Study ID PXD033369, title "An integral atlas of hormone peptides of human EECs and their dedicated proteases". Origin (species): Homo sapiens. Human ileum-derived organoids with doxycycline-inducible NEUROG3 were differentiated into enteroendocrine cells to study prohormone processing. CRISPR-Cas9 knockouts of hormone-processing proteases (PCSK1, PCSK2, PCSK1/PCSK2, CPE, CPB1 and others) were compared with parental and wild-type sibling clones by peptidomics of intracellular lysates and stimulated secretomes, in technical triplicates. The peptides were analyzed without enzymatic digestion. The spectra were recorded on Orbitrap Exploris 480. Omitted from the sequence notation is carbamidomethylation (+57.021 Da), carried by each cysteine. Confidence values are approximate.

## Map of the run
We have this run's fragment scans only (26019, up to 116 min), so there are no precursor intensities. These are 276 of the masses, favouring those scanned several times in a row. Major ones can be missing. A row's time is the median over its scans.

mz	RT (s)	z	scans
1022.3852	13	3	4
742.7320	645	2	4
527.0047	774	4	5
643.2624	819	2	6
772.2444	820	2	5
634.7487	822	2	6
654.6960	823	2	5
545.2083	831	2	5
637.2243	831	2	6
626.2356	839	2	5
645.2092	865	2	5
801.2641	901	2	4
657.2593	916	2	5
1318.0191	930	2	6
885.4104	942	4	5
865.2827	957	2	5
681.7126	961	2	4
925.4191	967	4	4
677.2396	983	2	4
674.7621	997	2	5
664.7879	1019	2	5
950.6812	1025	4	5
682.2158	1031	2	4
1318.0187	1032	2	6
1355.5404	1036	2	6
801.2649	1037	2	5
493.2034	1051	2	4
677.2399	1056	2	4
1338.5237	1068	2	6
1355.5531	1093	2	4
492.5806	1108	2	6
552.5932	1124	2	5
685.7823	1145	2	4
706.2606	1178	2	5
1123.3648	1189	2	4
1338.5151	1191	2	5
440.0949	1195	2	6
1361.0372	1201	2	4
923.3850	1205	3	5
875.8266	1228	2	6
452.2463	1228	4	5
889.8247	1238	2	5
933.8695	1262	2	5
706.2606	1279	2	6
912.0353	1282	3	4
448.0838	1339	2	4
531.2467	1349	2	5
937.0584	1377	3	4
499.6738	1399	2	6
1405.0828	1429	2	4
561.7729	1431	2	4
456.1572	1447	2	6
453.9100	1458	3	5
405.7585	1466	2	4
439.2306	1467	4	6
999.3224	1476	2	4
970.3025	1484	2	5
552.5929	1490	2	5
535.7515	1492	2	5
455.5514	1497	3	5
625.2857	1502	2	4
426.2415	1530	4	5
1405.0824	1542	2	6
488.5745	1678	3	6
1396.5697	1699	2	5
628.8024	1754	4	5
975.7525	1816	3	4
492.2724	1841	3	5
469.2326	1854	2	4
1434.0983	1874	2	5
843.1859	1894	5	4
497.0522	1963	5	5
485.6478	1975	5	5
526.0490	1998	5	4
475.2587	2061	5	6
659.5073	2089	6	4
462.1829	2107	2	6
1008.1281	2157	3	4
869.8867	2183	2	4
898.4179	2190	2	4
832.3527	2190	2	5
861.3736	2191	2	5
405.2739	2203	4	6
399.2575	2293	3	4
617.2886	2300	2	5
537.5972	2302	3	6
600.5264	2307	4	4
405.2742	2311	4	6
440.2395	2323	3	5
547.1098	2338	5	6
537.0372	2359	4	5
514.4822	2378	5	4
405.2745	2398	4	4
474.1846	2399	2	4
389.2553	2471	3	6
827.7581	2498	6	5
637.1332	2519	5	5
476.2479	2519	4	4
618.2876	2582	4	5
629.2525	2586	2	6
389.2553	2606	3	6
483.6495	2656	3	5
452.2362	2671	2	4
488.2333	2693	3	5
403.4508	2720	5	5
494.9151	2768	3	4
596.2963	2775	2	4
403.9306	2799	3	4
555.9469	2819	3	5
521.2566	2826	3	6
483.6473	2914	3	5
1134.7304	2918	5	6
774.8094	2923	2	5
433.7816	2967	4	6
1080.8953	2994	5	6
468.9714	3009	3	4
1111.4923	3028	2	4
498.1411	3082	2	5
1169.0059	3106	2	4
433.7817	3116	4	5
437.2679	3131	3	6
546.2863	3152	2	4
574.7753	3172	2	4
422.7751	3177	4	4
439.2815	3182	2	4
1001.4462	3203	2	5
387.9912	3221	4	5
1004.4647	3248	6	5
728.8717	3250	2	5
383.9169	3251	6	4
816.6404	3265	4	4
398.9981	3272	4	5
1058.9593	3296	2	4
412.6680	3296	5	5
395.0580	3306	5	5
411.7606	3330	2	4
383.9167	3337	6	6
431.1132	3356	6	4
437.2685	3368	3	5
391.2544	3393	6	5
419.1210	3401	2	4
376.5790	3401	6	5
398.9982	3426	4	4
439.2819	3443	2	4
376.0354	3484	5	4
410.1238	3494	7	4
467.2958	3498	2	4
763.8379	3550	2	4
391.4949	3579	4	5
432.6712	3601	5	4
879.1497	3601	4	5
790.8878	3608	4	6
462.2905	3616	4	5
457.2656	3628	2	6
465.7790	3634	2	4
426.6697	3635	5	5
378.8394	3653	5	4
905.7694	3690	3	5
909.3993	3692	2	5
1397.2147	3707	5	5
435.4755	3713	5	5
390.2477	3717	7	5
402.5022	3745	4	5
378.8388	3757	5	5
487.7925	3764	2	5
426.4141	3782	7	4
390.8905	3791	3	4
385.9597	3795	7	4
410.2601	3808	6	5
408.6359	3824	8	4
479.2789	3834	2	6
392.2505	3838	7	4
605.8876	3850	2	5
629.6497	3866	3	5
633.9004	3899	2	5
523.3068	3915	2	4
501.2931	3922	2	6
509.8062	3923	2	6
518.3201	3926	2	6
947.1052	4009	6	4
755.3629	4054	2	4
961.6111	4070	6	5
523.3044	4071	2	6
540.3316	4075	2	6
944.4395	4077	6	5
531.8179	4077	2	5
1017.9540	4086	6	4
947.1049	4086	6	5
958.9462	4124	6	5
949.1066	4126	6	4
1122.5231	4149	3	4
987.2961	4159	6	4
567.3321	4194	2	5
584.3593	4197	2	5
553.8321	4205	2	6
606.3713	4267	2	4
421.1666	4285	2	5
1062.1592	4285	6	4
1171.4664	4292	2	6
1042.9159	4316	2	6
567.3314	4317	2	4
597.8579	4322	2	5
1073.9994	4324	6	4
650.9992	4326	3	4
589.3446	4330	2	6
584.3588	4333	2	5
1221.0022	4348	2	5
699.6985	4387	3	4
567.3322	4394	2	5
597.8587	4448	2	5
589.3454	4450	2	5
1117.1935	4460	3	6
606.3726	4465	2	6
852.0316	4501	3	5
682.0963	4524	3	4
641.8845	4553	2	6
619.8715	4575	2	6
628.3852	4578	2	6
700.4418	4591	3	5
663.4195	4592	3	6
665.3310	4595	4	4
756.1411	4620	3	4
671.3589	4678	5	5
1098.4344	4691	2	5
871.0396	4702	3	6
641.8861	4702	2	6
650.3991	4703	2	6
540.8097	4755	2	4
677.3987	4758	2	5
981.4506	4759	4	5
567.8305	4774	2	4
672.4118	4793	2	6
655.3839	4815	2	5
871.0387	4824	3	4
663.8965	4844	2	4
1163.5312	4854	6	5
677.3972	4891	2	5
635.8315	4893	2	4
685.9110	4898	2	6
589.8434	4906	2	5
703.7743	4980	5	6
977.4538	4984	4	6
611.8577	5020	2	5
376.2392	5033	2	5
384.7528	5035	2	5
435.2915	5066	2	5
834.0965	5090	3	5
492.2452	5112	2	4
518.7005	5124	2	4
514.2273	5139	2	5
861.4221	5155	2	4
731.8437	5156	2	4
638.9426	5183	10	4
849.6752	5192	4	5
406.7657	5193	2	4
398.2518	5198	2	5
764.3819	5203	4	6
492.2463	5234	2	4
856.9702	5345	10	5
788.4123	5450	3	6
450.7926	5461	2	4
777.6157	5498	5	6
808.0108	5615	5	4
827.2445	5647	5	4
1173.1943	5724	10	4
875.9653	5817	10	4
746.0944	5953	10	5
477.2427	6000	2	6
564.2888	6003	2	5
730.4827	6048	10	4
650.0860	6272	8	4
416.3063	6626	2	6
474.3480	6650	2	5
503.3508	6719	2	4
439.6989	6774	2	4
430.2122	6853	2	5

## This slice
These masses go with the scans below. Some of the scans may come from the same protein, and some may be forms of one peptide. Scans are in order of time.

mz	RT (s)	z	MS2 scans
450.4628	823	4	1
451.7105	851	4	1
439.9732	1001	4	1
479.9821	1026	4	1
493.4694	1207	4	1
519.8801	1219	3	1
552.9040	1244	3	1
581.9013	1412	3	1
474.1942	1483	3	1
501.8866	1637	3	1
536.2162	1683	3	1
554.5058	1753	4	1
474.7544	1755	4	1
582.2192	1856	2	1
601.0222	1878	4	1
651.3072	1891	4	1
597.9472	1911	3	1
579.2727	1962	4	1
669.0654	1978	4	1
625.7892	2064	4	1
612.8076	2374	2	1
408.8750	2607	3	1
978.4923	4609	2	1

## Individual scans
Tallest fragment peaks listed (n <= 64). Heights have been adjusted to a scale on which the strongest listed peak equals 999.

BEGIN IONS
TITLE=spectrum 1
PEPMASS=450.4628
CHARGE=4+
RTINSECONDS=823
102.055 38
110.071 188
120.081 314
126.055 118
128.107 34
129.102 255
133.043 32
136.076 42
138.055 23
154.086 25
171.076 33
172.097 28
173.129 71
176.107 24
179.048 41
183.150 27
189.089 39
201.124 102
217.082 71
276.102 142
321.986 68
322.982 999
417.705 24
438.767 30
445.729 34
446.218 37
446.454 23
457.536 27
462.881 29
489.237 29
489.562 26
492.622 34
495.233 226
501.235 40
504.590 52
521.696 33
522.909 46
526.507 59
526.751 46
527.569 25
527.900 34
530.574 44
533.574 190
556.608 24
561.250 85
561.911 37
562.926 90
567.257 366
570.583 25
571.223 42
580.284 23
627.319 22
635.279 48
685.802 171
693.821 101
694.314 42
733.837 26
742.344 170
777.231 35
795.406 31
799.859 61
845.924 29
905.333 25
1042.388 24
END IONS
Possible peptides: {"VTDLTKVHKECCHGD": "99%"}
From: Albumin (ALB, P02769, Bos taurus), a common contaminant
Assigned peaks: 567.257 y(14)³⁺, 495.233 y(12)³⁺, 533.574 y(13)³⁺, 110.071 imm(H), 685.802 y(11)²⁺, 742.344 y(12)²⁺, 201.124 b(2), 173.129 a(2), 799.859 y(13)²⁺, 635.279 y(10)²⁺, 102.055 imm(E), 777.231 y(6), 521.696 y(8)²⁺, 133.043 imm(C(cam)), 457.536 y(11)³⁺, 733.837 y(12)-NH3²⁺, 905.333 y(7), 1042.388 y(8)

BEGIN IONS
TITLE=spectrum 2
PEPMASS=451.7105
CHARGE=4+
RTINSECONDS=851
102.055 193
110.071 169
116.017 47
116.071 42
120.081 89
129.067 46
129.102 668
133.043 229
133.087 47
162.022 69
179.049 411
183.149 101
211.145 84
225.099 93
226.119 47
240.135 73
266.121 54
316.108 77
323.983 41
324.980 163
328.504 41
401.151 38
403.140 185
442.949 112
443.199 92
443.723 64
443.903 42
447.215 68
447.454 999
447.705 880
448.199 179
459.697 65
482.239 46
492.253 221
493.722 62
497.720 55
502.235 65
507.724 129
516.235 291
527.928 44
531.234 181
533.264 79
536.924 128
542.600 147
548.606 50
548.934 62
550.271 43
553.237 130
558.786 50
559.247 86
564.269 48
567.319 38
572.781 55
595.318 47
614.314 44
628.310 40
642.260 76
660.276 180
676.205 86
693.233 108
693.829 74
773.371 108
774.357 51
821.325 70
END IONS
Possible peptides: {"KECCDKPLLEKSHC": "99%"}
From: Albumin (ALB, P02769, Bos taurus), a common contaminant
Assigned peaks: 447.454 prec-NH3⁴⁺, 447.705 prec-NH3⁴⁺ isotope, 179.049 y(1), 516.235 b(8)²⁺, 133.043 imm(C(cam)), 492.253 y(8)²⁺, 102.055 imm(E), 403.140 y(3), 531.234 y(4), 660.276 y(5), 110.071 imm(H), 542.600 b(13)³⁺, 507.724 b(8)-NH3²⁺, 773.371 y(6), 693.233 b(5), 183.149 internal PL-CO, 225.099 internal SH, 559.247 y(13)³⁺, 676.205 b(5)-NH3, 211.145 internal PL, 316.108 y(2), 642.260 y(5)-H2O, 693.829 y(11)²⁺, 240.135 b(2)-H2O, 821.325 b(6), 447.215 prec-H2O⁴⁺, 459.697 b(7)²⁺, 443.723 y(7)²⁺, 572.781 b(9)²⁺, 266.121 y(4)²⁺, 564.269 b(9)-NH3²⁺, 482.239 internal EKSH, 328.504 y(8)³⁺, 401.151 b(3)-NH3

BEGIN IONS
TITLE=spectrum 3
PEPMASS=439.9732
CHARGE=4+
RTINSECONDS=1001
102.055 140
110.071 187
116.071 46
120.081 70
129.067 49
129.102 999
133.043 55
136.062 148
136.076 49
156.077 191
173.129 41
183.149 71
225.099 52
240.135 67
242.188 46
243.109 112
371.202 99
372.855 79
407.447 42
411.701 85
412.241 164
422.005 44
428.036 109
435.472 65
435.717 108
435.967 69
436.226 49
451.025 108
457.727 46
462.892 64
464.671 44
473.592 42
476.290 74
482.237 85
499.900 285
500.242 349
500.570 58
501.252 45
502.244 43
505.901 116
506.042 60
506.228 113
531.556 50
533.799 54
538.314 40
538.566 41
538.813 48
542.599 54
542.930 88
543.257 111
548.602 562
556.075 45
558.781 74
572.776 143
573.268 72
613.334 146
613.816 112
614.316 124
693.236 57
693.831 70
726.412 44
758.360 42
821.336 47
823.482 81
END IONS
Possible peptides: {"LKECCDKPLLEKSH": "99%"}
From: Albumin (ALB, P02769, Bos taurus), a common contaminant
Assigned peaks: 548.602 y(13)³⁺, 500.242 y(4), 156.077 y(1), 110.071 imm(H), 412.241 y(7)²⁺, 613.334 y(5), 572.776 b(9)²⁺, 102.055 imm(E), 614.316 y(10)²⁺ isotope, 505.901 y(12)³⁺, 613.816 y(10)²⁺, 243.109 y(2), 435.717 prec-NH3⁴⁺, 371.202 y(3), 482.237 y(4)-H2O, 411.701 y(13)⁴⁺, 823.482 y(7), 476.290 y(8)²⁺, 693.831 b(11)²⁺, 435.967 prec-NH3⁴⁺ isotope, 435.472 prec-H2O⁴⁺, 462.892 b(11)³⁺, 133.043 imm(C(cam)), 533.799 y(9)²⁺, 225.099 y(2)-H2O, 242.188 b(2), 726.412 y(6), 758.360 y(12)²⁺

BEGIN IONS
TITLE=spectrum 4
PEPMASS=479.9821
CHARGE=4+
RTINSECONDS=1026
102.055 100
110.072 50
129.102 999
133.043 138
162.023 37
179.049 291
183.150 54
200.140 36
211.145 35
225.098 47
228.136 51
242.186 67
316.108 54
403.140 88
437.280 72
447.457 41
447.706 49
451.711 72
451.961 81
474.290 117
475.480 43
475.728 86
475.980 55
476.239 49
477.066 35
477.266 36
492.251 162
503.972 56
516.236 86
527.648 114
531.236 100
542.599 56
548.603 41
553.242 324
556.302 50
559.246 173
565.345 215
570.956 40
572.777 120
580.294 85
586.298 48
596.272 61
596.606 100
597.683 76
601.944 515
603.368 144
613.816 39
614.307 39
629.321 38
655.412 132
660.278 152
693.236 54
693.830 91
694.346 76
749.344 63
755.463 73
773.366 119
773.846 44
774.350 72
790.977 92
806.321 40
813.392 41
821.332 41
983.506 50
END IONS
Against scan 2, the neutral mass is about 113.09 Da heavier. The peaks in common include scan 2's y(1), y(2), y(3), y(4), y(5), y(6), y(8)²⁺ and y(13)³⁺. Moved by the same mass, divided by the ion's charge: scan 2's b(5) to 806.321 (b(6) here), b(7)²⁺ to 516.236 (b(8)²⁺ here), b(8)²⁺ to 572.777 (b(9)²⁺ here), b(9)²⁺ to 629.321 (b(10)²⁺ here), b(13)³⁺ to 580.294 (b(14)³⁺ here).
Possible peptides: {"LKECCDKPLLEKSHC": "99%"}
From: Albumin (ALB, P02769, Bos taurus), a common contaminant
Assigned peaks: 601.944 y(14)³⁺, 179.049 y(1), 559.246 y(13)³⁺, 492.251 y(8)²⁺, 660.278 y(5), 133.043 imm(C(cam)), 572.777 b(9)²⁺, 773.366 y(6), 102.055 imm(E), 531.236 y(4), 403.140 y(3), 516.236 b(8)²⁺, 475.728 prec-NH3⁴⁺, 580.294 b(14)³⁺, 451.961 y(14)⁴⁺ isotope, 774.350 y(12)²⁺ isotope, 451.711 y(14)⁴⁺, 242.186 b(2), 475.980 prec-NH3⁴⁺ isotope, 316.108 y(2), 983.506 y(8), 556.302 y(9)²⁺, 110.072 imm(H), 773.846 y(12)²⁺, 475.480 prec-H2O⁴⁺, 806.321 b(6), 613.816 y(10)²⁺, 629.321 b(10)²⁺

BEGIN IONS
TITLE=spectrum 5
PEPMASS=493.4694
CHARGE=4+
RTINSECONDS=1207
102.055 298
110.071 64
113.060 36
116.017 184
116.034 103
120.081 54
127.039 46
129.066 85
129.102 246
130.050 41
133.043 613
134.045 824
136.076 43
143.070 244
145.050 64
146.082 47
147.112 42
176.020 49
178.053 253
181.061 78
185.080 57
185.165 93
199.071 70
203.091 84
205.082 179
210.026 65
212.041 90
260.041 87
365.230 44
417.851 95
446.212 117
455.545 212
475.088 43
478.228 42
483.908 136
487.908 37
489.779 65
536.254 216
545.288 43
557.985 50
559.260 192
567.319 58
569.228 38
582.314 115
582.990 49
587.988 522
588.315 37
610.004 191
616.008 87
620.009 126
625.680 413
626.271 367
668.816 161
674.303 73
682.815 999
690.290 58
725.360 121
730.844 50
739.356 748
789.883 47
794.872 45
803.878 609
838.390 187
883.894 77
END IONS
Possible peptides: {"KVHKECCHGDLLECAD": "90%"}
From: Albumin (ALB, P02769, Bos taurus), a common contaminant
Assigned peaks: 682.815 b(11)²⁺, 134.045 y(1), 739.356 b(12)²⁺, 133.043 imm(C(cam)), 803.878 b(13)²⁺, 626.271 b(10)²⁺, 102.055 imm(E), 536.254 b(13)³⁺, 455.545 b(11)³⁺, 205.082 y(2), 116.034 y(1)-H2O, 417.851 b(10)³⁺, 883.894 b(14)²⁺, 674.303 b(11)-NH3²⁺, 110.071 imm(H), 730.844 b(12)-NH3²⁺, 794.872 b(13)-H2O²⁺, 365.230 b(3)

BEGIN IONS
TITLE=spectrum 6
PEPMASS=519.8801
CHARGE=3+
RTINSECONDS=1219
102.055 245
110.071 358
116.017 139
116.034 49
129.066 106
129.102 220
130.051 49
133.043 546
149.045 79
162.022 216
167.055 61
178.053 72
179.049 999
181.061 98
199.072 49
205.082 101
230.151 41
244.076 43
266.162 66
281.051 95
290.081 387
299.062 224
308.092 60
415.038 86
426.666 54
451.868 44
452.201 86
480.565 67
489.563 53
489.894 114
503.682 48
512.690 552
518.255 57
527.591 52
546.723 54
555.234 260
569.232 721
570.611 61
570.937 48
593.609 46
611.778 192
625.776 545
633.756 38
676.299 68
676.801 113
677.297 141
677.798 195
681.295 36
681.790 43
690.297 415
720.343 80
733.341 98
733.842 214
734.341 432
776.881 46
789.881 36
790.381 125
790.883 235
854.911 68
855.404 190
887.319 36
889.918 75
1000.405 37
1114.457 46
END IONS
Possible peptides: {"HKECCHGDLLEC": "99%"}
From: Albumin (ALB, P02769, Bos taurus), a common contaminant
Assigned peaks: 179.049 y(1), 569.232 b(9)²⁺, 512.690 b(8)²⁺, 133.043 imm(C(cam)), 625.776 b(10)²⁺, 690.297 b(11)²⁺, 290.081 y(2)-H2O, 110.071 imm(H), 555.234 b(4), 102.055 imm(E), 266.162 b(2), 308.092 y(2), 426.666 b(6)²⁺, 503.682 b(8)-H2O²⁺, 681.790 b(11)-NH3²⁺, 681.295 b(11)-H2O²⁺

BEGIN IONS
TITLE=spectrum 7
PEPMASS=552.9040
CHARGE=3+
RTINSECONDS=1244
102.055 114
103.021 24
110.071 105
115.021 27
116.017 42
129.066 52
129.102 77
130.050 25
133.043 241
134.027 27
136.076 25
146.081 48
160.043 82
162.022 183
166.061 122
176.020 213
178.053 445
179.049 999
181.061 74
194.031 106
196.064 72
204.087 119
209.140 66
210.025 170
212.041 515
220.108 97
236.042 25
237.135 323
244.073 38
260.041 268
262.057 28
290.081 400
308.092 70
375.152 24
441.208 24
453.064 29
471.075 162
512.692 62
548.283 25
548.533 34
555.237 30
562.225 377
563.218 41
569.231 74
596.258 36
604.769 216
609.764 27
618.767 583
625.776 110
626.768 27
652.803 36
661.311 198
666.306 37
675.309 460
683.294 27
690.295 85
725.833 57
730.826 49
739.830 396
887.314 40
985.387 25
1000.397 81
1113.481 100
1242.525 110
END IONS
Against scan 6, the neutral mass is about 99.07 Da heavier. Recurring here: scan 6's y(1) and y(2). Shifted by that mass, divided by the ion's charge: scan 6's b(8)²⁺ to 562.225 (b(9)²⁺ here), b(9)²⁺ to 618.767 (b(10)²⁺ here), b(10)²⁺ to 675.309 (b(11)²⁺ here), b(11)²⁺ to 739.830 (b(12)²⁺ here).
Possible peptides: {"VHKECCHGDLLEC": "90%"}
From: Albumin (ALB, P02769, Bos taurus), a common contaminant
Assigned peaks: 179.049 y(1), 618.767 b(10)²⁺, 675.309 b(11)²⁺, 290.081 y(2)-H2O, 739.830 b(12)²⁺, 562.225 b(9)²⁺, 237.135 b(2), 133.043 imm(C(cam)), 102.055 imm(E), 110.071 imm(H), 308.092 y(2), 209.140 a(2), 730.826 b(12)-H2O²⁺, 666.306 b(11)-H2O²⁺, 555.237 internal HKEC, 609.764 b(10)-H2O²⁺, 985.387 y(8)-H2O

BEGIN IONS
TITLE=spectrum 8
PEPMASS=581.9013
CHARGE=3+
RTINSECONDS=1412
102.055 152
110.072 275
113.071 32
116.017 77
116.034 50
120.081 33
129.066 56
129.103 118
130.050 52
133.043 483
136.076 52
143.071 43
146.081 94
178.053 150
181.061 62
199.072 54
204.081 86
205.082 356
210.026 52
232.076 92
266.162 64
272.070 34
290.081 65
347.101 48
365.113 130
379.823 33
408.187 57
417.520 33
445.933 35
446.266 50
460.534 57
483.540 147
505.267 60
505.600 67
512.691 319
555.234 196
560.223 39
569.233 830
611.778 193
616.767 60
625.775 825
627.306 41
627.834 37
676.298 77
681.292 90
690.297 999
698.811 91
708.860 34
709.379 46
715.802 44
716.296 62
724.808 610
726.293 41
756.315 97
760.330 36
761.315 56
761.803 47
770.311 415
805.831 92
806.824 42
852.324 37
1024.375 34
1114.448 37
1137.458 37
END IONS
Compared with scan 6, the neutral mass is about 186.06 Da heavier. The peaks in common include scan 6's b(2), b(4), b(8)²⁺, b(9)²⁺, b(10)²⁺ and b(11)²⁺. Moved by the same mass: scan 6's y(1) to 365.113 (y(3) here).
Possible peptides: {"HKECCHGDLLECAD": "99%"}
From: Albumin (ALB, P02769, Bos taurus), a common contaminant
Assigned peaks: 690.297 b(11)²⁺, 569.233 b(9)²⁺, 625.775 b(10)²⁺, 133.043 imm(C(cam)), 770.311 b(12)²⁺, 205.082 y(2), 512.691 b(8)²⁺, 110.072 imm(H), 555.234 b(4), 102.055 imm(E), 365.113 y(3), 805.831 b(13)²⁺, 232.076 internal CA, 681.292 b(11)-H2O²⁺, 204.081 internal CA-CO, 290.081 internal EC, 266.162 b(2), 616.767 b(10)-H2O²⁺, 116.034 y(1)-H2O, 347.101 y(3)-H2O, 761.803 b(12)-NH3²⁺, 560.223 b(9)-H2O²⁺, 852.324 b(6), 1137.458 b(9), 1024.375 b(8), 272.070 internal EC-H2O

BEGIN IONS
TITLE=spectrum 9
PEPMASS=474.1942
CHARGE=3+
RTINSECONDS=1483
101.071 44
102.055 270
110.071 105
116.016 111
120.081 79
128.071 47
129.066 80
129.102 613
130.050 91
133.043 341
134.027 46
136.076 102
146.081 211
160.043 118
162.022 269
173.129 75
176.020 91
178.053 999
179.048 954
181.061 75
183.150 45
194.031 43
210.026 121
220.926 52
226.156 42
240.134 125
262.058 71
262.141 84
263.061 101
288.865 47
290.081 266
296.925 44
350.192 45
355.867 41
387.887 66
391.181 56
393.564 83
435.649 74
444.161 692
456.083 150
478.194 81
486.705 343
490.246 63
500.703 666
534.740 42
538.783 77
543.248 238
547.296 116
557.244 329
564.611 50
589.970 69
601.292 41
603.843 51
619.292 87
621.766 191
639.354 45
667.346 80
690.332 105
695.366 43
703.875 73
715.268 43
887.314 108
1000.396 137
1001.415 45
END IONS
Relative to scan 6, the neutral mass is about 137.06 Da lighter. The peaks in common include scan 6's y(1). Shifted by that mass, divided by the ion's charge: scan 6's b(8)²⁺ to 444.161 (b(7)²⁺ here), b(9)²⁺ to 500.703 (b(8)²⁺ here), b(10)²⁺ to 557.244 (b(9)²⁺ here), b(11)²⁺ to 621.766 (b(10)²⁺ here).
Possible peptides: {"KECCHGDLLEC": "99%"}
From: Albumin (ALB, P02769, Bos taurus), a common contaminant
Assigned peaks: 179.048 y(1), 444.161 b(7)²⁺, 500.703 b(8)²⁺, 133.043 imm(C(cam)), 557.244 b(9)²⁺, 102.055 imm(E), 290.081 y(2)-H2O, 621.766 b(10)²⁺, 1000.396 b(8), 240.134 b(2)-H2O, 887.314 b(7), 110.071 imm(H), 435.649 b(7)-NH3²⁺, 715.268 b(5)

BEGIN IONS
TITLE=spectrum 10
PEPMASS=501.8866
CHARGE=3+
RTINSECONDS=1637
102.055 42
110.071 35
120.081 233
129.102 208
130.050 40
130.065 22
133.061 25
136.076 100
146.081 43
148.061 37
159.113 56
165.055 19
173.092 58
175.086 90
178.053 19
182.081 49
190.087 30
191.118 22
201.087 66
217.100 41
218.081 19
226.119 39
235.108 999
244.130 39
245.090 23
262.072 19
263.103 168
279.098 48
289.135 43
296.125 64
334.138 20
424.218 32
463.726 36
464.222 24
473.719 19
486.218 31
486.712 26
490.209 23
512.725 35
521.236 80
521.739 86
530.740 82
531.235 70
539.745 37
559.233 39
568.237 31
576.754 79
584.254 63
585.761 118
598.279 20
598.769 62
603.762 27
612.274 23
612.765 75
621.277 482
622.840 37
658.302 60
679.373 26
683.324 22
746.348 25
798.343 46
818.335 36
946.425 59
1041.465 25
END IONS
Possible peptides: {"DFAEDKDVCKNY": "99%"}
From: Albumin (ALB, P02769, Bos taurus), a common contaminant
Assigned peaks: 235.108 a(2), 621.277 y(10)²⁺, 120.081 imm(F), 263.103 b(2), 585.761 y(9)²⁺, 136.076 imm(Y), 521.739 y(8)²⁺ isotope, 521.236 y(8)²⁺, 576.754 y(9)-H2O²⁺, 612.765 y(10)-NH3²⁺, 201.087 internal AE, 296.125 y(2), 584.254 y(4), 173.092 internal AE-CO, 182.081 y(1), 279.098 y(2)-NH3, 798.343 y(6), 289.135 internal CK, 102.055 imm(E), 244.130 internal DK, 463.726 y(7)²⁺, 512.725 y(8)-NH3²⁺, 424.218 y(3), 1041.465 y(8), 245.090 b(2)-H2O, 612.274 y(10)-H2O²⁺, 683.324 y(5), 334.138 b(3)

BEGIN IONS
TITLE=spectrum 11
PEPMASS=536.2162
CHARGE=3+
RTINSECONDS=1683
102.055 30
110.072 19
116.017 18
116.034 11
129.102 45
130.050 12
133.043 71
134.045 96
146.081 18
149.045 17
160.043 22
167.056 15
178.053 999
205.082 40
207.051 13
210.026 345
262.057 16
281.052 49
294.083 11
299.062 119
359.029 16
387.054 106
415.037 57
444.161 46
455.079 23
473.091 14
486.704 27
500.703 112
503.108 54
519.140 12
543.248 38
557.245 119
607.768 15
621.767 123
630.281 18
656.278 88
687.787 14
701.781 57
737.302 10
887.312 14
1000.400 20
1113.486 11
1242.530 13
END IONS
Against scan 8, the neutral mass is about 137.06 Da lighter. The peaks in common include scan 8's y(2). Moved by the same mass, divided by the ion's charge: that scan's b(8) to 887.312 (b(7) here), b(8)²⁺ to 444.161 (b(7)²⁺ here), b(9) to 1000.400 (b(8) here), b(9)²⁺ to 500.703 (b(8)²⁺ here), b(10)²⁺ to 557.245 (b(9)²⁺ here).
Possible peptides: {"KECCHGDLLECAD": "99%"}
From: Albumin (ALB, P02769, Bos taurus), a common contaminant
Assigned peaks: 621.767 b(10)²⁺, 557.245 b(9)²⁺, 500.703 b(8)²⁺, 134.045 y(1), 133.043 imm(C(cam)), 701.781 b(11)²⁺, 444.161 b(7)²⁺, 205.082 y(2), 102.055 imm(E), 1000.400 b(8), 110.072 imm(H), 887.312 b(7), 1242.530 b(10), 1113.486 b(9), 116.034 y(1)-H2O, 737.302 b(12)²⁺

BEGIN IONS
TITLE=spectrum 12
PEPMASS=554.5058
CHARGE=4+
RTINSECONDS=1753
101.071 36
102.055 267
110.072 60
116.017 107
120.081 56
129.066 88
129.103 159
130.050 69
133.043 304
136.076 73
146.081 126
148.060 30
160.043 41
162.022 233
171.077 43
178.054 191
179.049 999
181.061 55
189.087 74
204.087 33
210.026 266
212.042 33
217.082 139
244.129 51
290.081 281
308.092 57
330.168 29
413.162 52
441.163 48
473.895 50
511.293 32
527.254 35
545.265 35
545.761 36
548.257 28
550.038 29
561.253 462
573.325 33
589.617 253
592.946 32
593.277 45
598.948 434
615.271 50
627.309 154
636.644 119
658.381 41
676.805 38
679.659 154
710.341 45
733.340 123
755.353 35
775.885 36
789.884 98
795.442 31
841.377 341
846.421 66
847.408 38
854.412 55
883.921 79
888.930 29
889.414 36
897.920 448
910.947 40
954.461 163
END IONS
Compared with scan 7, this peptide measures about 558.30 Da heavier. Recurring here: that scan's y(1) and y(2). Moved by the same mass, divided by the ion's charge: that scan's b(2) to 795.442 (b(7) here), b(9)²⁺ to 841.377 (b(14)²⁺ here), b(10)²⁺ to 897.920 (b(15)²⁺ here), b(11)²⁺ to 954.461 (b(16)²⁺ here).
Possible peptides: {"TDLTKVHKECCHGDLLEC": "99%"}
From: Albumin (ALB, P02769, Bos taurus), a common contaminant
Assigned peaks: 179.049 y(1), 561.253 b(14)³⁺, 897.920 b(15)²⁺, 598.948 b(15)³⁺, 841.377 b(14)²⁺, 133.043 imm(C(cam)), 290.081 y(2)-H2O, 102.055 imm(E), 954.461 b(16)²⁺, 679.659 b(17)³⁺, 217.082 b(2), 636.644 b(16)³⁺, 189.087 a(2), 110.072 imm(H), 308.092 y(2), 658.381 b(6), 889.414 b(15)-NH3²⁺, 755.353 b(12)²⁺, 795.442 b(7), 330.168 b(3)

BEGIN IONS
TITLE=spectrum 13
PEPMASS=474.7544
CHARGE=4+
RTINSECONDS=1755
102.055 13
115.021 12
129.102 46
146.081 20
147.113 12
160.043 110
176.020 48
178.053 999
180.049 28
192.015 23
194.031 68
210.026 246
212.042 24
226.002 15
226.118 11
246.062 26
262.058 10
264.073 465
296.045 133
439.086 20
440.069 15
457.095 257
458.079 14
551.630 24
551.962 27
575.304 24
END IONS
Possible peptides: {"DKPLLEKSHCIAEVEK": "60%"}
From: Albumin (ALB, P02769, Bos taurus), a common contaminant, if the peptide is right
Assigned peaks: 129.102 y(1)-H2O, 551.962 y(14)³⁺ isotope, 551.630 y(14)³⁺, 575.304 y(5), 102.055 imm(E), 147.113 y(1), 226.118 b(2)-H2O

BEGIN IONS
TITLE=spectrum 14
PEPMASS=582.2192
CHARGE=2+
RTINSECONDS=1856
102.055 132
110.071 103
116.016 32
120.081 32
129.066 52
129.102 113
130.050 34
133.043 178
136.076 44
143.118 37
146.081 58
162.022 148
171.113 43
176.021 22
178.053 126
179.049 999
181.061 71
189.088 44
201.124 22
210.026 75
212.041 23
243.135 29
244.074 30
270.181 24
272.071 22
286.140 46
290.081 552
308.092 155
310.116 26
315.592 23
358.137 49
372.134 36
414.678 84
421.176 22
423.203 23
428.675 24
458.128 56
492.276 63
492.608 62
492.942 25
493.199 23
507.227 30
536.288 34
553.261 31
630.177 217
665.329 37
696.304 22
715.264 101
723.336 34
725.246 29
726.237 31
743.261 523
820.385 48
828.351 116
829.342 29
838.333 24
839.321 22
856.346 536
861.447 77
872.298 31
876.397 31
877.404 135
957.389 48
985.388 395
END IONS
Relative to scan 9, the neutral mass is about 257.14 Da lighter. Recurring here: that scan's y(1). Moved by the same mass, divided by the ion's charge: scan 9's b(5) to 458.128 (b(3) here), b(7) to 630.177 (b(5) here), b(7)²⁺ to 315.592 (b(5)²⁺ here), b(8) to 743.261 (b(6) here), b(8)²⁺ to 372.134 (b(6)²⁺ here).
Possible peptides: {"CCHGDLLEC": "99%"}
From: Albumin (ALB, P02769, Bos taurus), a common contaminant
Assigned peaks: 179.049 y(1), 290.081 y(2)-H2O, 856.346 b(7), 743.261 b(6), 985.388 b(8), 630.177 b(5), 133.043 a(1), 308.092 y(2), 102.055 imm(E), 828.351 a(7), 110.071 imm(H), 715.264 a(6), 458.128 b(3), 957.389 a(8), 286.140 internal GDL, 372.134 b(6)²⁺, 243.135 internal LE, 725.246 b(6)-H2O, 310.116 internal HGD, 838.333 b(7)-H2O, 428.675 b(7)²⁺, 423.203 internal HGDL, 493.199 b(8)²⁺, 315.592 b(5)²⁺, 421.176 y(3)

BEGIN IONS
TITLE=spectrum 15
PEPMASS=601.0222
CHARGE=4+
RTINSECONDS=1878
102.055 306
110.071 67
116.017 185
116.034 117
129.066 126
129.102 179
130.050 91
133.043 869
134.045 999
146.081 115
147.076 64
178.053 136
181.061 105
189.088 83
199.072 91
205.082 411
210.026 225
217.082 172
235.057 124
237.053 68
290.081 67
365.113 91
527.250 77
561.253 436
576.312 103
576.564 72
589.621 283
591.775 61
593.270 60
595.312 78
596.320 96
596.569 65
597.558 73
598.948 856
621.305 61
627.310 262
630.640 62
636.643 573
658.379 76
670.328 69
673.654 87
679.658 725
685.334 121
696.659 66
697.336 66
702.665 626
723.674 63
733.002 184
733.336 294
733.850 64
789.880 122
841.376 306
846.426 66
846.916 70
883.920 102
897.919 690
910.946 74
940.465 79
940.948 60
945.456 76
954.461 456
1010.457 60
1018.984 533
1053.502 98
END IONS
Relative to scan 12, the neutral mass is about 186.07 Da heavier. Shared peaks include that scan's b(6), b(14)²⁺, b(14)³⁺, b(15)²⁺, b(15)³⁺, b(16)²⁺, b(16)³⁺ and b(17)³⁺. Shifted by that mass: that scan's y(1) to 365.113 (y(3) here).
Possible peptides: {"TDLTKVHKECCHGDLLECAD": "90%"}
From: Albumin (ALB, P02769, Bos taurus), a common contaminant
Assigned peaks: 134.045 y(1), 133.043 imm(C(cam)), 598.948 b(15)³⁺, 679.658 b(17)³⁺, 897.919 b(15)²⁺, 636.643 b(16)³⁺, 1018.984 b(17)²⁺, 954.461 b(16)²⁺, 561.253 b(14)³⁺, 205.082 y(2), 102.055 imm(E), 841.376 b(14)²⁺, 733.336 b(18)³⁺ isotope, 733.002 b(18)³⁺, 217.082 b(2), 116.034 y(1)-H2O, 365.113 y(3), 199.072 b(2)-H2O, 189.088 a(2), 658.379 b(6), 945.456 b(16)-H2O²⁺, 290.081 internal EC, 110.071 imm(H)

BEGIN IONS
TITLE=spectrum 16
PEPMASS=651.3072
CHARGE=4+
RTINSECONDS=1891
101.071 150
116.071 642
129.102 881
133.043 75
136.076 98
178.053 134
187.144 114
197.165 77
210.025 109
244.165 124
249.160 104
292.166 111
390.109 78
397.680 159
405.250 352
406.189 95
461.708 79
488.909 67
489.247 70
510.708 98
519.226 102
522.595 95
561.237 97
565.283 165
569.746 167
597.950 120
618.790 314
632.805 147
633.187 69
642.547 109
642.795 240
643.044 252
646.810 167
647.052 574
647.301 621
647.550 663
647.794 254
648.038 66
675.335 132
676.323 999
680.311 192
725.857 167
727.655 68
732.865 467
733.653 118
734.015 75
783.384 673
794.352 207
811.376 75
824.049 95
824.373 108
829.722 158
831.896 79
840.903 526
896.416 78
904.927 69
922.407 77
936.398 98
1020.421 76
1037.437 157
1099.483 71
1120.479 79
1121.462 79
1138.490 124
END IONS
Possible peptides: {"KYICDNQDTISSKLKECCDKP": "99%"}
From: Albumin (ALB, P02769, Bos taurus), a common contaminant
Assigned peaks: 676.323 y(11)²⁺, 783.384 y(13)²⁺, 647.550 prec-NH3⁴⁺ 2nd isotope, 116.071 y(1), 647.301 prec-NH3⁴⁺ isotope, 647.052 prec-NH3⁴⁺, 840.903 y(14)²⁺, 732.865 y(12)²⁺, 405.250 b(3), 794.352 b(6), 680.311 b(5), 569.746 b(9)²⁺, 565.283 b(4), 397.680 b(6)²⁺, 829.722 b(20)³⁺, 1037.437 b(8), 101.071 imm(Q), 632.805 y(10)²⁺, 1138.490 b(9), 244.165 y(2), 292.166 b(2), 519.226 y(4), 936.398 y(7), 510.708 b(8)-NH3²⁺, 136.076 imm(Y), 561.237 b(9)-NH3²⁺, 522.595 y(13)³⁺, 1120.479 b(9)-H2O, 461.708 b(7)²⁺, 1121.462 b(9)-NH3, 831.896 y(14)-H2O²⁺, 390.109 internal CDN, 896.416 y(15)-NH3²⁺, 922.407 b(7), 1020.421 b(8)-NH3, 133.043 imm(C(cam)), 1099.483 y(18)²⁺, 489.247 y(12)³⁺ isotope, 904.927 y(15)²⁺, 488.909 y(12)³⁺

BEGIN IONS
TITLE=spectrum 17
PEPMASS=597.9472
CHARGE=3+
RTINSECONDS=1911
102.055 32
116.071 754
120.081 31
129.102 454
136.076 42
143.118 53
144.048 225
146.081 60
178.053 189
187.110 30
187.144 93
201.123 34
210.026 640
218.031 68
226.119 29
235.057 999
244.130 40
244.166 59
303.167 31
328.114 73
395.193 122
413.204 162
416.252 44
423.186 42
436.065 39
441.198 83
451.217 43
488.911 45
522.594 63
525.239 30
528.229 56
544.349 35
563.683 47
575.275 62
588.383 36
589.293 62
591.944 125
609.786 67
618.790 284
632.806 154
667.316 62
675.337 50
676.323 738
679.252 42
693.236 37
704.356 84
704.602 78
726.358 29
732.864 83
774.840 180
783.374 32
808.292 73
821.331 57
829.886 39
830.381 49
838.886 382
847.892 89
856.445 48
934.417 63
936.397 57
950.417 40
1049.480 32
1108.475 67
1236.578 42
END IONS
Relative to scan 16, the neutral mass is about 810.38 Da lighter. Recurring here: that scan's y(2), y(7), y(10)²⁺, y(11)²⁺, y(12)²⁺, y(12)³⁺, y(13)²⁺ and y(13)³⁺. Moved by the same mass: that scan's b(9) to 328.114 (b(3) here).
Possible peptides: {"(pyro)-QDTISSKLKECCDKP": "99%"}
From: Albumin (ALB, P02769, Bos taurus), a common contaminant
Assigned peaks: 116.071 y(1), 676.323 y(11)²⁺, 838.886 b(14)²⁺, 774.840 b(13)²⁺, 413.204 a(4), 632.806 y(10)²⁺, 591.944 prec-H2O³⁺, 441.198 b(4), 732.864 y(12)²⁺, 808.292 y(6), 328.114 b(3), 522.594 y(13)³⁺, 667.316 y(11)-H2O²⁺, 589.293 y(9)²⁺, 244.166 y(2), 936.397 y(7), 528.229 b(5), 830.381 b(14)-NH3²⁺, 856.445 b(8), 488.911 y(12)³⁺, 416.252 internal ISSK, 679.252 y(5), 423.186 b(4)-H2O, 244.130 internal DK, 829.886 b(14)-H2O²⁺, 201.123 internal IS, 783.374 y(13)²⁺, 102.055 imm(E), 1049.480 y(8), 303.167 internal SSK, 525.239 y(8)²⁺

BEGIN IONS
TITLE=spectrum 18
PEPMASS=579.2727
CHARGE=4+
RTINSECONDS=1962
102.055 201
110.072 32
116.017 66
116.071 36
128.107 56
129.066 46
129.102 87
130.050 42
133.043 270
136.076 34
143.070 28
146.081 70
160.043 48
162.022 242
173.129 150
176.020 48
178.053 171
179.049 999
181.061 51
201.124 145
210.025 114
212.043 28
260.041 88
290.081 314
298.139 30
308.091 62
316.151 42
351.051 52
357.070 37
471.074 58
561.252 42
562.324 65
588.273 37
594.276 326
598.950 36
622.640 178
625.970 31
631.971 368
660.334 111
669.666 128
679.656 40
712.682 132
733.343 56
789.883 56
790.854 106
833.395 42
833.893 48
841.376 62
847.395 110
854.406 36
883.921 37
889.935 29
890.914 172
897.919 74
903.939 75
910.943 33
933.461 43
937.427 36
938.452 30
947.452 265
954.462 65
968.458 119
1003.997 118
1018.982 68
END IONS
Against scan 12, the neutral mass is about 99.07 Da heavier. The peaks in common include scan 12's y(1) and y(2). Moved by the same mass, divided by the ion's charge: that scan's b(2) to 316.151 (b(3) here), b(14)²⁺ to 890.914 (b(15)²⁺ here), b(14)³⁺ to 594.276 (b(15)³⁺ here), b(15)²⁺ to 947.452 (b(16)²⁺ here), b(15)³⁺ to 631.971 (b(16)³⁺ here).
Possible peptides: {"VTDLTKVHKECCHGDLLEC": "90%"}
From: Albumin (ALB, P02769, Bos taurus), a common contaminant
Assigned peaks: 179.049 y(1), 631.971 b(16)³⁺, 594.276 b(15)³⁺, 290.081 y(2)-H2O, 133.043 imm(C(cam)), 947.452 b(16)²⁺, 102.055 imm(E), 890.914 b(15)²⁺, 173.129 a(2), 201.124 b(2), 712.682 b(18)³⁺, 669.666 b(17)³⁺, 1003.997 b(17)²⁺, 308.091 y(2), 833.893 b(14)²⁺ isotope, 833.395 b(14)²⁺, 316.151 b(3), 110.072 imm(H), 298.139 b(3)-H2O, 938.452 b(16)-H2O²⁺

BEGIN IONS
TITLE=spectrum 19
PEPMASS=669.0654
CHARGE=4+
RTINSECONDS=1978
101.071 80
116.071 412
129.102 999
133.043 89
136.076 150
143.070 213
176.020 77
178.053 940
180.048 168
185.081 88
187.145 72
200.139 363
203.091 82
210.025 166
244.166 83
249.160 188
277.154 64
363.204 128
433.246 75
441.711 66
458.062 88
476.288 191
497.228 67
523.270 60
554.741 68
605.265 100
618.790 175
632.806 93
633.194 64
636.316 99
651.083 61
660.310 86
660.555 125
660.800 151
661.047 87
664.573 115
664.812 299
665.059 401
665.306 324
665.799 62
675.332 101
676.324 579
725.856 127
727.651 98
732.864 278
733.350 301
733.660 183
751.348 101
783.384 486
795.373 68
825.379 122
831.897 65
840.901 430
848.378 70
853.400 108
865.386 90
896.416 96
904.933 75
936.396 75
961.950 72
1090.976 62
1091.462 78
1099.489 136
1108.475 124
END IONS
Compared with scan 16, this peptide measures about 71.03 Da heavier. Shared peaks include scan 16's y(7), y(10)²⁺, y(11)²⁺, y(12)²⁺, y(13)²⁺, y(14)²⁺, y(15)²⁺ and y(18)²⁺. Shifted by that mass: that scan's b(2) to 363.204 (b(3) here), b(3) to 476.288 (b(4) here), b(4) to 636.316 (b(5) here), b(5) to 751.348 (b(6) here), b(6) to 865.386 (b(7) here).
Possible peptides: {"AKYICDNQDTISSKLKECCDKP": "99%"}
From: Albumin (ALB, P02769, Bos taurus), a common contaminant
Assigned peaks: 676.324 y(11)²⁺, 783.384 y(13)²⁺, 840.901 y(14)²⁺, 116.071 y(1), 665.059 prec-NH3⁴⁺ isotope, 200.139 b(2), 665.306 prec-NH3⁴⁺ 2nd isotope, 664.812 prec-NH3⁴⁺, 732.864 y(12)²⁺, 476.288 b(4), 249.160 internal YI-CO, 136.076 imm(Y), 1099.489 y(18)²⁺, 363.204 b(3), 1108.475 b(9), 825.379 y(20)³⁺, 853.400 b(21)³⁺, 751.348 b(6), 605.265 b(10)²⁺, 636.316 b(5), 896.416 y(15)-NH3²⁺, 632.806 y(10)²⁺, 865.386 b(7), 133.043 imm(C(cam)), 244.166 y(2), 101.071 imm(Q), 936.396 y(7), 904.933 y(15)²⁺, 961.950 y(16)²⁺, 554.741 b(9)²⁺, 497.228 b(8)²⁺, 831.897 y(14)-H2O²⁺, 277.154 internal YI, 1090.976 y(18)-NH3²⁺

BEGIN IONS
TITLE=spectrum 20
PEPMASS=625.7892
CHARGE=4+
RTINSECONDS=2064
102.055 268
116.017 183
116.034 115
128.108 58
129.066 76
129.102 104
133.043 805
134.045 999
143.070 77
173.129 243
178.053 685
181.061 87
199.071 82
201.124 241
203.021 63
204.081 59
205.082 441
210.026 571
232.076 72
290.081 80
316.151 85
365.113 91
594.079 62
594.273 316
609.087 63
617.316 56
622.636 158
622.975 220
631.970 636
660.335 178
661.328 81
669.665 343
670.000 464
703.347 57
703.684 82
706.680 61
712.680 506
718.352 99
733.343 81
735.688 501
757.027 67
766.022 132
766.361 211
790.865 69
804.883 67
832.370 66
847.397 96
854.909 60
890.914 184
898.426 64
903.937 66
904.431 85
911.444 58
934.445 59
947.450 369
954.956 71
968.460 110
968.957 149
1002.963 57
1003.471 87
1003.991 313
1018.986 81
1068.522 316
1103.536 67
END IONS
Against scan 15, the neutral mass is about 99.07 Da heavier. The peaks in common include scan 15's y(1), y(2) and y(3). Shifted by that mass, divided by the ion's charge: that scan's b(2) to 316.151 (b(3) here), b(14)²⁺ to 890.914 (b(15)²⁺ here), b(14)³⁺ to 594.273 (b(15)³⁺ here), b(15)²⁺ to 947.450 (b(16)²⁺ here), b(15)³⁺ to 631.970 (b(16)³⁺ here).
Possible peptides: {"VTDLTKVHKECCHGDLLECAD": "90%"}
From: Albumin (ALB, P02769, Bos taurus), a common contaminant
Assigned peaks: 134.045 y(1), 133.043 imm(C(cam)), 631.970 b(16)³⁺, 712.680 b(18)³⁺, 670.000 b(17)³⁺ isotope, 205.082 y(2), 947.450 b(16)²⁺, 669.665 b(17)³⁺, 594.273 b(15)³⁺, 1068.522 b(18)²⁺, 1003.991 b(17)²⁺, 102.055 imm(E), 173.129 a(2), 201.124 b(2), 766.361 b(19)³⁺ isotope, 890.914 b(15)²⁺, 766.022 b(19)³⁺, 116.034 y(1)-H2O, 365.113 y(3), 316.151 b(3), 290.081 internal EC, 232.076 internal CA, 804.883 b(13)²⁺, 204.081 internal CA-CO

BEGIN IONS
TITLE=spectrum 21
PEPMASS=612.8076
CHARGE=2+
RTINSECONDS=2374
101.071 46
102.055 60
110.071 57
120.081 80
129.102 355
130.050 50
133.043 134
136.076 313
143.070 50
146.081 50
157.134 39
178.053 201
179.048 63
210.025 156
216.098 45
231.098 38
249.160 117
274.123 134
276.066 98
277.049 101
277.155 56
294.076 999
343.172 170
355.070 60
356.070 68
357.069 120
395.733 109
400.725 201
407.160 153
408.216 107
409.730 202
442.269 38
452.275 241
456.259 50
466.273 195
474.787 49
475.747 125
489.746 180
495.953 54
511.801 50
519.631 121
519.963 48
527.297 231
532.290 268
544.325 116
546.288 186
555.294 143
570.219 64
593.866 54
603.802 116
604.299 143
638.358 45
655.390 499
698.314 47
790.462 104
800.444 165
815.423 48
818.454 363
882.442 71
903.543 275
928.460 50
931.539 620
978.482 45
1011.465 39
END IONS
Possible peptides: {"RADLAKYICD": "99%"}
From: Albumin (ALB, P02769, Bos taurus), a common contaminant
Assigned peaks: 294.076 y(2), 931.539 b(8), 655.390 b(6), 818.454 b(7), 136.076 imm(Y), 903.543 a(8), 527.297 b(5), 409.730 b(7)²⁺, 400.725 b(7)-H2O²⁺, 466.273 b(8)²⁺, 546.288 b(9)²⁺, 343.172 b(3), 800.444 b(7)-H2O, 407.160 y(3), 604.299 prec-NH3²⁺, 133.043 imm(C(cam)), 274.123 internal IC, 249.160 internal YI-CO, 603.802 prec-H2O²⁺, 790.462 a(7), 276.066 y(2)-H2O, 882.442 y(7), 570.219 y(4), 277.155 internal YI, 456.259 b(4), 698.314 y(5), 638.358 b(6)-NH3

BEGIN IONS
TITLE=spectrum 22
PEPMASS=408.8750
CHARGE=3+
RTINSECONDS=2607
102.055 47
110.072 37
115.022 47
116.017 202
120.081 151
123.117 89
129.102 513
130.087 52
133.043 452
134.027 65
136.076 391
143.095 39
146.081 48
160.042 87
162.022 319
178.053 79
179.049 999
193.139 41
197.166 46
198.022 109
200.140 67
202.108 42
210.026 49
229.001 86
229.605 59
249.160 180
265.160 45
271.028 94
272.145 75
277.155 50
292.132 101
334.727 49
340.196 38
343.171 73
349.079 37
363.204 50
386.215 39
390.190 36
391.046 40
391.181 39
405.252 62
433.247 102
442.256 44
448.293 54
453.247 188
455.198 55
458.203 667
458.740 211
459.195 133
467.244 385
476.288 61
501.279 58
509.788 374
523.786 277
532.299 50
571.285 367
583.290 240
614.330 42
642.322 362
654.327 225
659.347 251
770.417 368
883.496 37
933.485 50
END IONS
Possible peptides: {"DRADLAKYIC": "99%"}
From: Albumin (ALB, P02769, Bos taurus), a common contaminant
Assigned peaks: 179.049 y(1), 458.203 b(4), 133.043 imm(C(cam)), 136.076 imm(Y), 467.244 b(8)²⁺, 770.417 b(7), 571.285 b(5), 642.322 b(6), 523.786 b(9)²⁺, 583.290 y(4), 654.327 y(5), 249.160 internal YI-CO, 292.132 y(2), 343.171 b(3), 200.140 internal AK, 405.252 internal KYI, 476.288 internal LAKY, 229.605 b(4)²⁺, 455.198 y(3), 277.155 internal YI, 933.485 b(8), 363.204 internal AKY, 614.330 a(6)

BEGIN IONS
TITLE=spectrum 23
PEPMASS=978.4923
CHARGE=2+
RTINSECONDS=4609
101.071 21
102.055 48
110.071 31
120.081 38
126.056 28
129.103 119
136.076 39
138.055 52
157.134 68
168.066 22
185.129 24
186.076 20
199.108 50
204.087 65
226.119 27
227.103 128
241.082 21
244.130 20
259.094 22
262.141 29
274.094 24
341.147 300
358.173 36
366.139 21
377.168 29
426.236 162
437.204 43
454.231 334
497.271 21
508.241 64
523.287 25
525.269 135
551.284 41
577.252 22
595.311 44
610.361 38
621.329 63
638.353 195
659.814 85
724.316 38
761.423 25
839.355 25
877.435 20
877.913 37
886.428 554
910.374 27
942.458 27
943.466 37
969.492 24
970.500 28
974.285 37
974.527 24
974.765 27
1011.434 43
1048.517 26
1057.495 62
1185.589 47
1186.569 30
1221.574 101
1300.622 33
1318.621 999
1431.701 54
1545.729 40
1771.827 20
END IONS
Possible peptides: {"AIPENLPPLTADFAEDKD": "90%"}
From: Albumin (ALB, P02769, Bos taurus), a common contaminant
Assigned peaks: 1318.621 y(12), 886.428 y(16)²⁺, 454.231 internal IPEN, 341.147 internal PEN, 638.353 b(6), 525.269 b(5), 227.103 internal PE, 1221.574 y(11), 659.814 y(12)²⁺, 157.134 a(2), 508.241 b(5)-NH3, 621.329 b(6)-NH3, 1431.701 y(13), 199.108 internal PE-CO, 102.055 imm(E), 595.311 internal PPLTAD, 1011.434 y(9), 551.284 internal PENLP, 1545.729 y(14), 120.081 imm(F), 610.361 a(6), 724.316 y(6), 877.913 y(16)-NH3²⁺, 1300.622 y(12)-H2O, 377.168 y(3), 262.141 y(2), 910.374 y(8), 839.355 y(7), 969.492 prec-H2O²⁺, 185.129 b(2), 577.252 y(5), 497.271 a(5), 877.435 y(16)-H2O²⁺, 244.130 y(2)-H2O, 1771.827 y(16)

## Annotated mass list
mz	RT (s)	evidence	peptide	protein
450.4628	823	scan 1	VTDLTKVHKECCHGD	ALB of Bos taurus, a contaminant
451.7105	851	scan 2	KECCDKPLLEKSHC	ALB of Bos taurus, a contaminant
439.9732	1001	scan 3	LKECCDKPLLEKSH	ALB of Bos taurus, a contaminant
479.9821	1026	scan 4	LKECCDKPLLEKSHC	ALB of Bos taurus, a contaminant
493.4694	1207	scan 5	KVHKECCHGDLLECAD	ALB of Bos taurus, a contaminant
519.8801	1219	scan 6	HKECCHGDLLEC	ALB of Bos taurus, a contaminant
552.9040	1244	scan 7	VHKECCHGDLLEC	ALB of Bos taurus, a contaminant
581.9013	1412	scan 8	HKECCHGDLLECAD	ALB of Bos taurus, a contaminant
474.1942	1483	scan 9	KECCHGDLLEC	ALB of Bos taurus, a contaminant
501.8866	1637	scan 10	DFAEDKDVCKNY	ALB of Bos taurus, a contaminant
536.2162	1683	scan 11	KECCHGDLLECAD	ALB of Bos taurus, a contaminant
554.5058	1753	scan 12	TDLTKVHKECCHGDLLEC	ALB of Bos taurus, a contaminant
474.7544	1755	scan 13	DKPLLEKSHCIAEVEK (uncertain)	ALB of Bos taurus, a contaminant, if the peptide is right
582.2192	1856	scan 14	CCHGDLLEC	ALB of Bos taurus, a contaminant
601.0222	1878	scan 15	TDLTKVHKECCHGDLLECAD	ALB of Bos taurus, a contaminant
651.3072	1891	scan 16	KYICDNQDTISSKLKECCDKP	ALB of Bos taurus, a contaminant
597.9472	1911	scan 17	(pyro)-QDTISSKLKECCDKP	ALB of Bos taurus, a contaminant
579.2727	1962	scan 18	VTDLTKVHKECCHGDLLEC	ALB of Bos taurus, a contaminant
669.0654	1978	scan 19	AKYICDNQDTISSKLKECCDKP	ALB of Bos taurus, a contaminant
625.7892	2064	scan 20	VTDLTKVHKECCHGDLLECAD	ALB of Bos taurus, a contaminant
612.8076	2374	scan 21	RADLAKYICD	ALB of Bos taurus, a contaminant
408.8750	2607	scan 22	DRADLAKYIC	ALB of Bos taurus, a contaminant
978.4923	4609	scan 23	AIPENLPPLTADFAEDKD	ALB of Bos taurus, a contaminant

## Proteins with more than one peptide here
- Scans 1, 2, 3, 4, 5, 6, 7, 8, 9, 10, 11, 12, 14, 15, 16, 17, 18, 19, 20, 21, 22 and 23: 22 peptides of Albumin (ALB, P02769, Bos taurus), a common contaminant. These scans cover residues 258-312 and 320-342 of its 607 residues. Scan 13 may belong here too.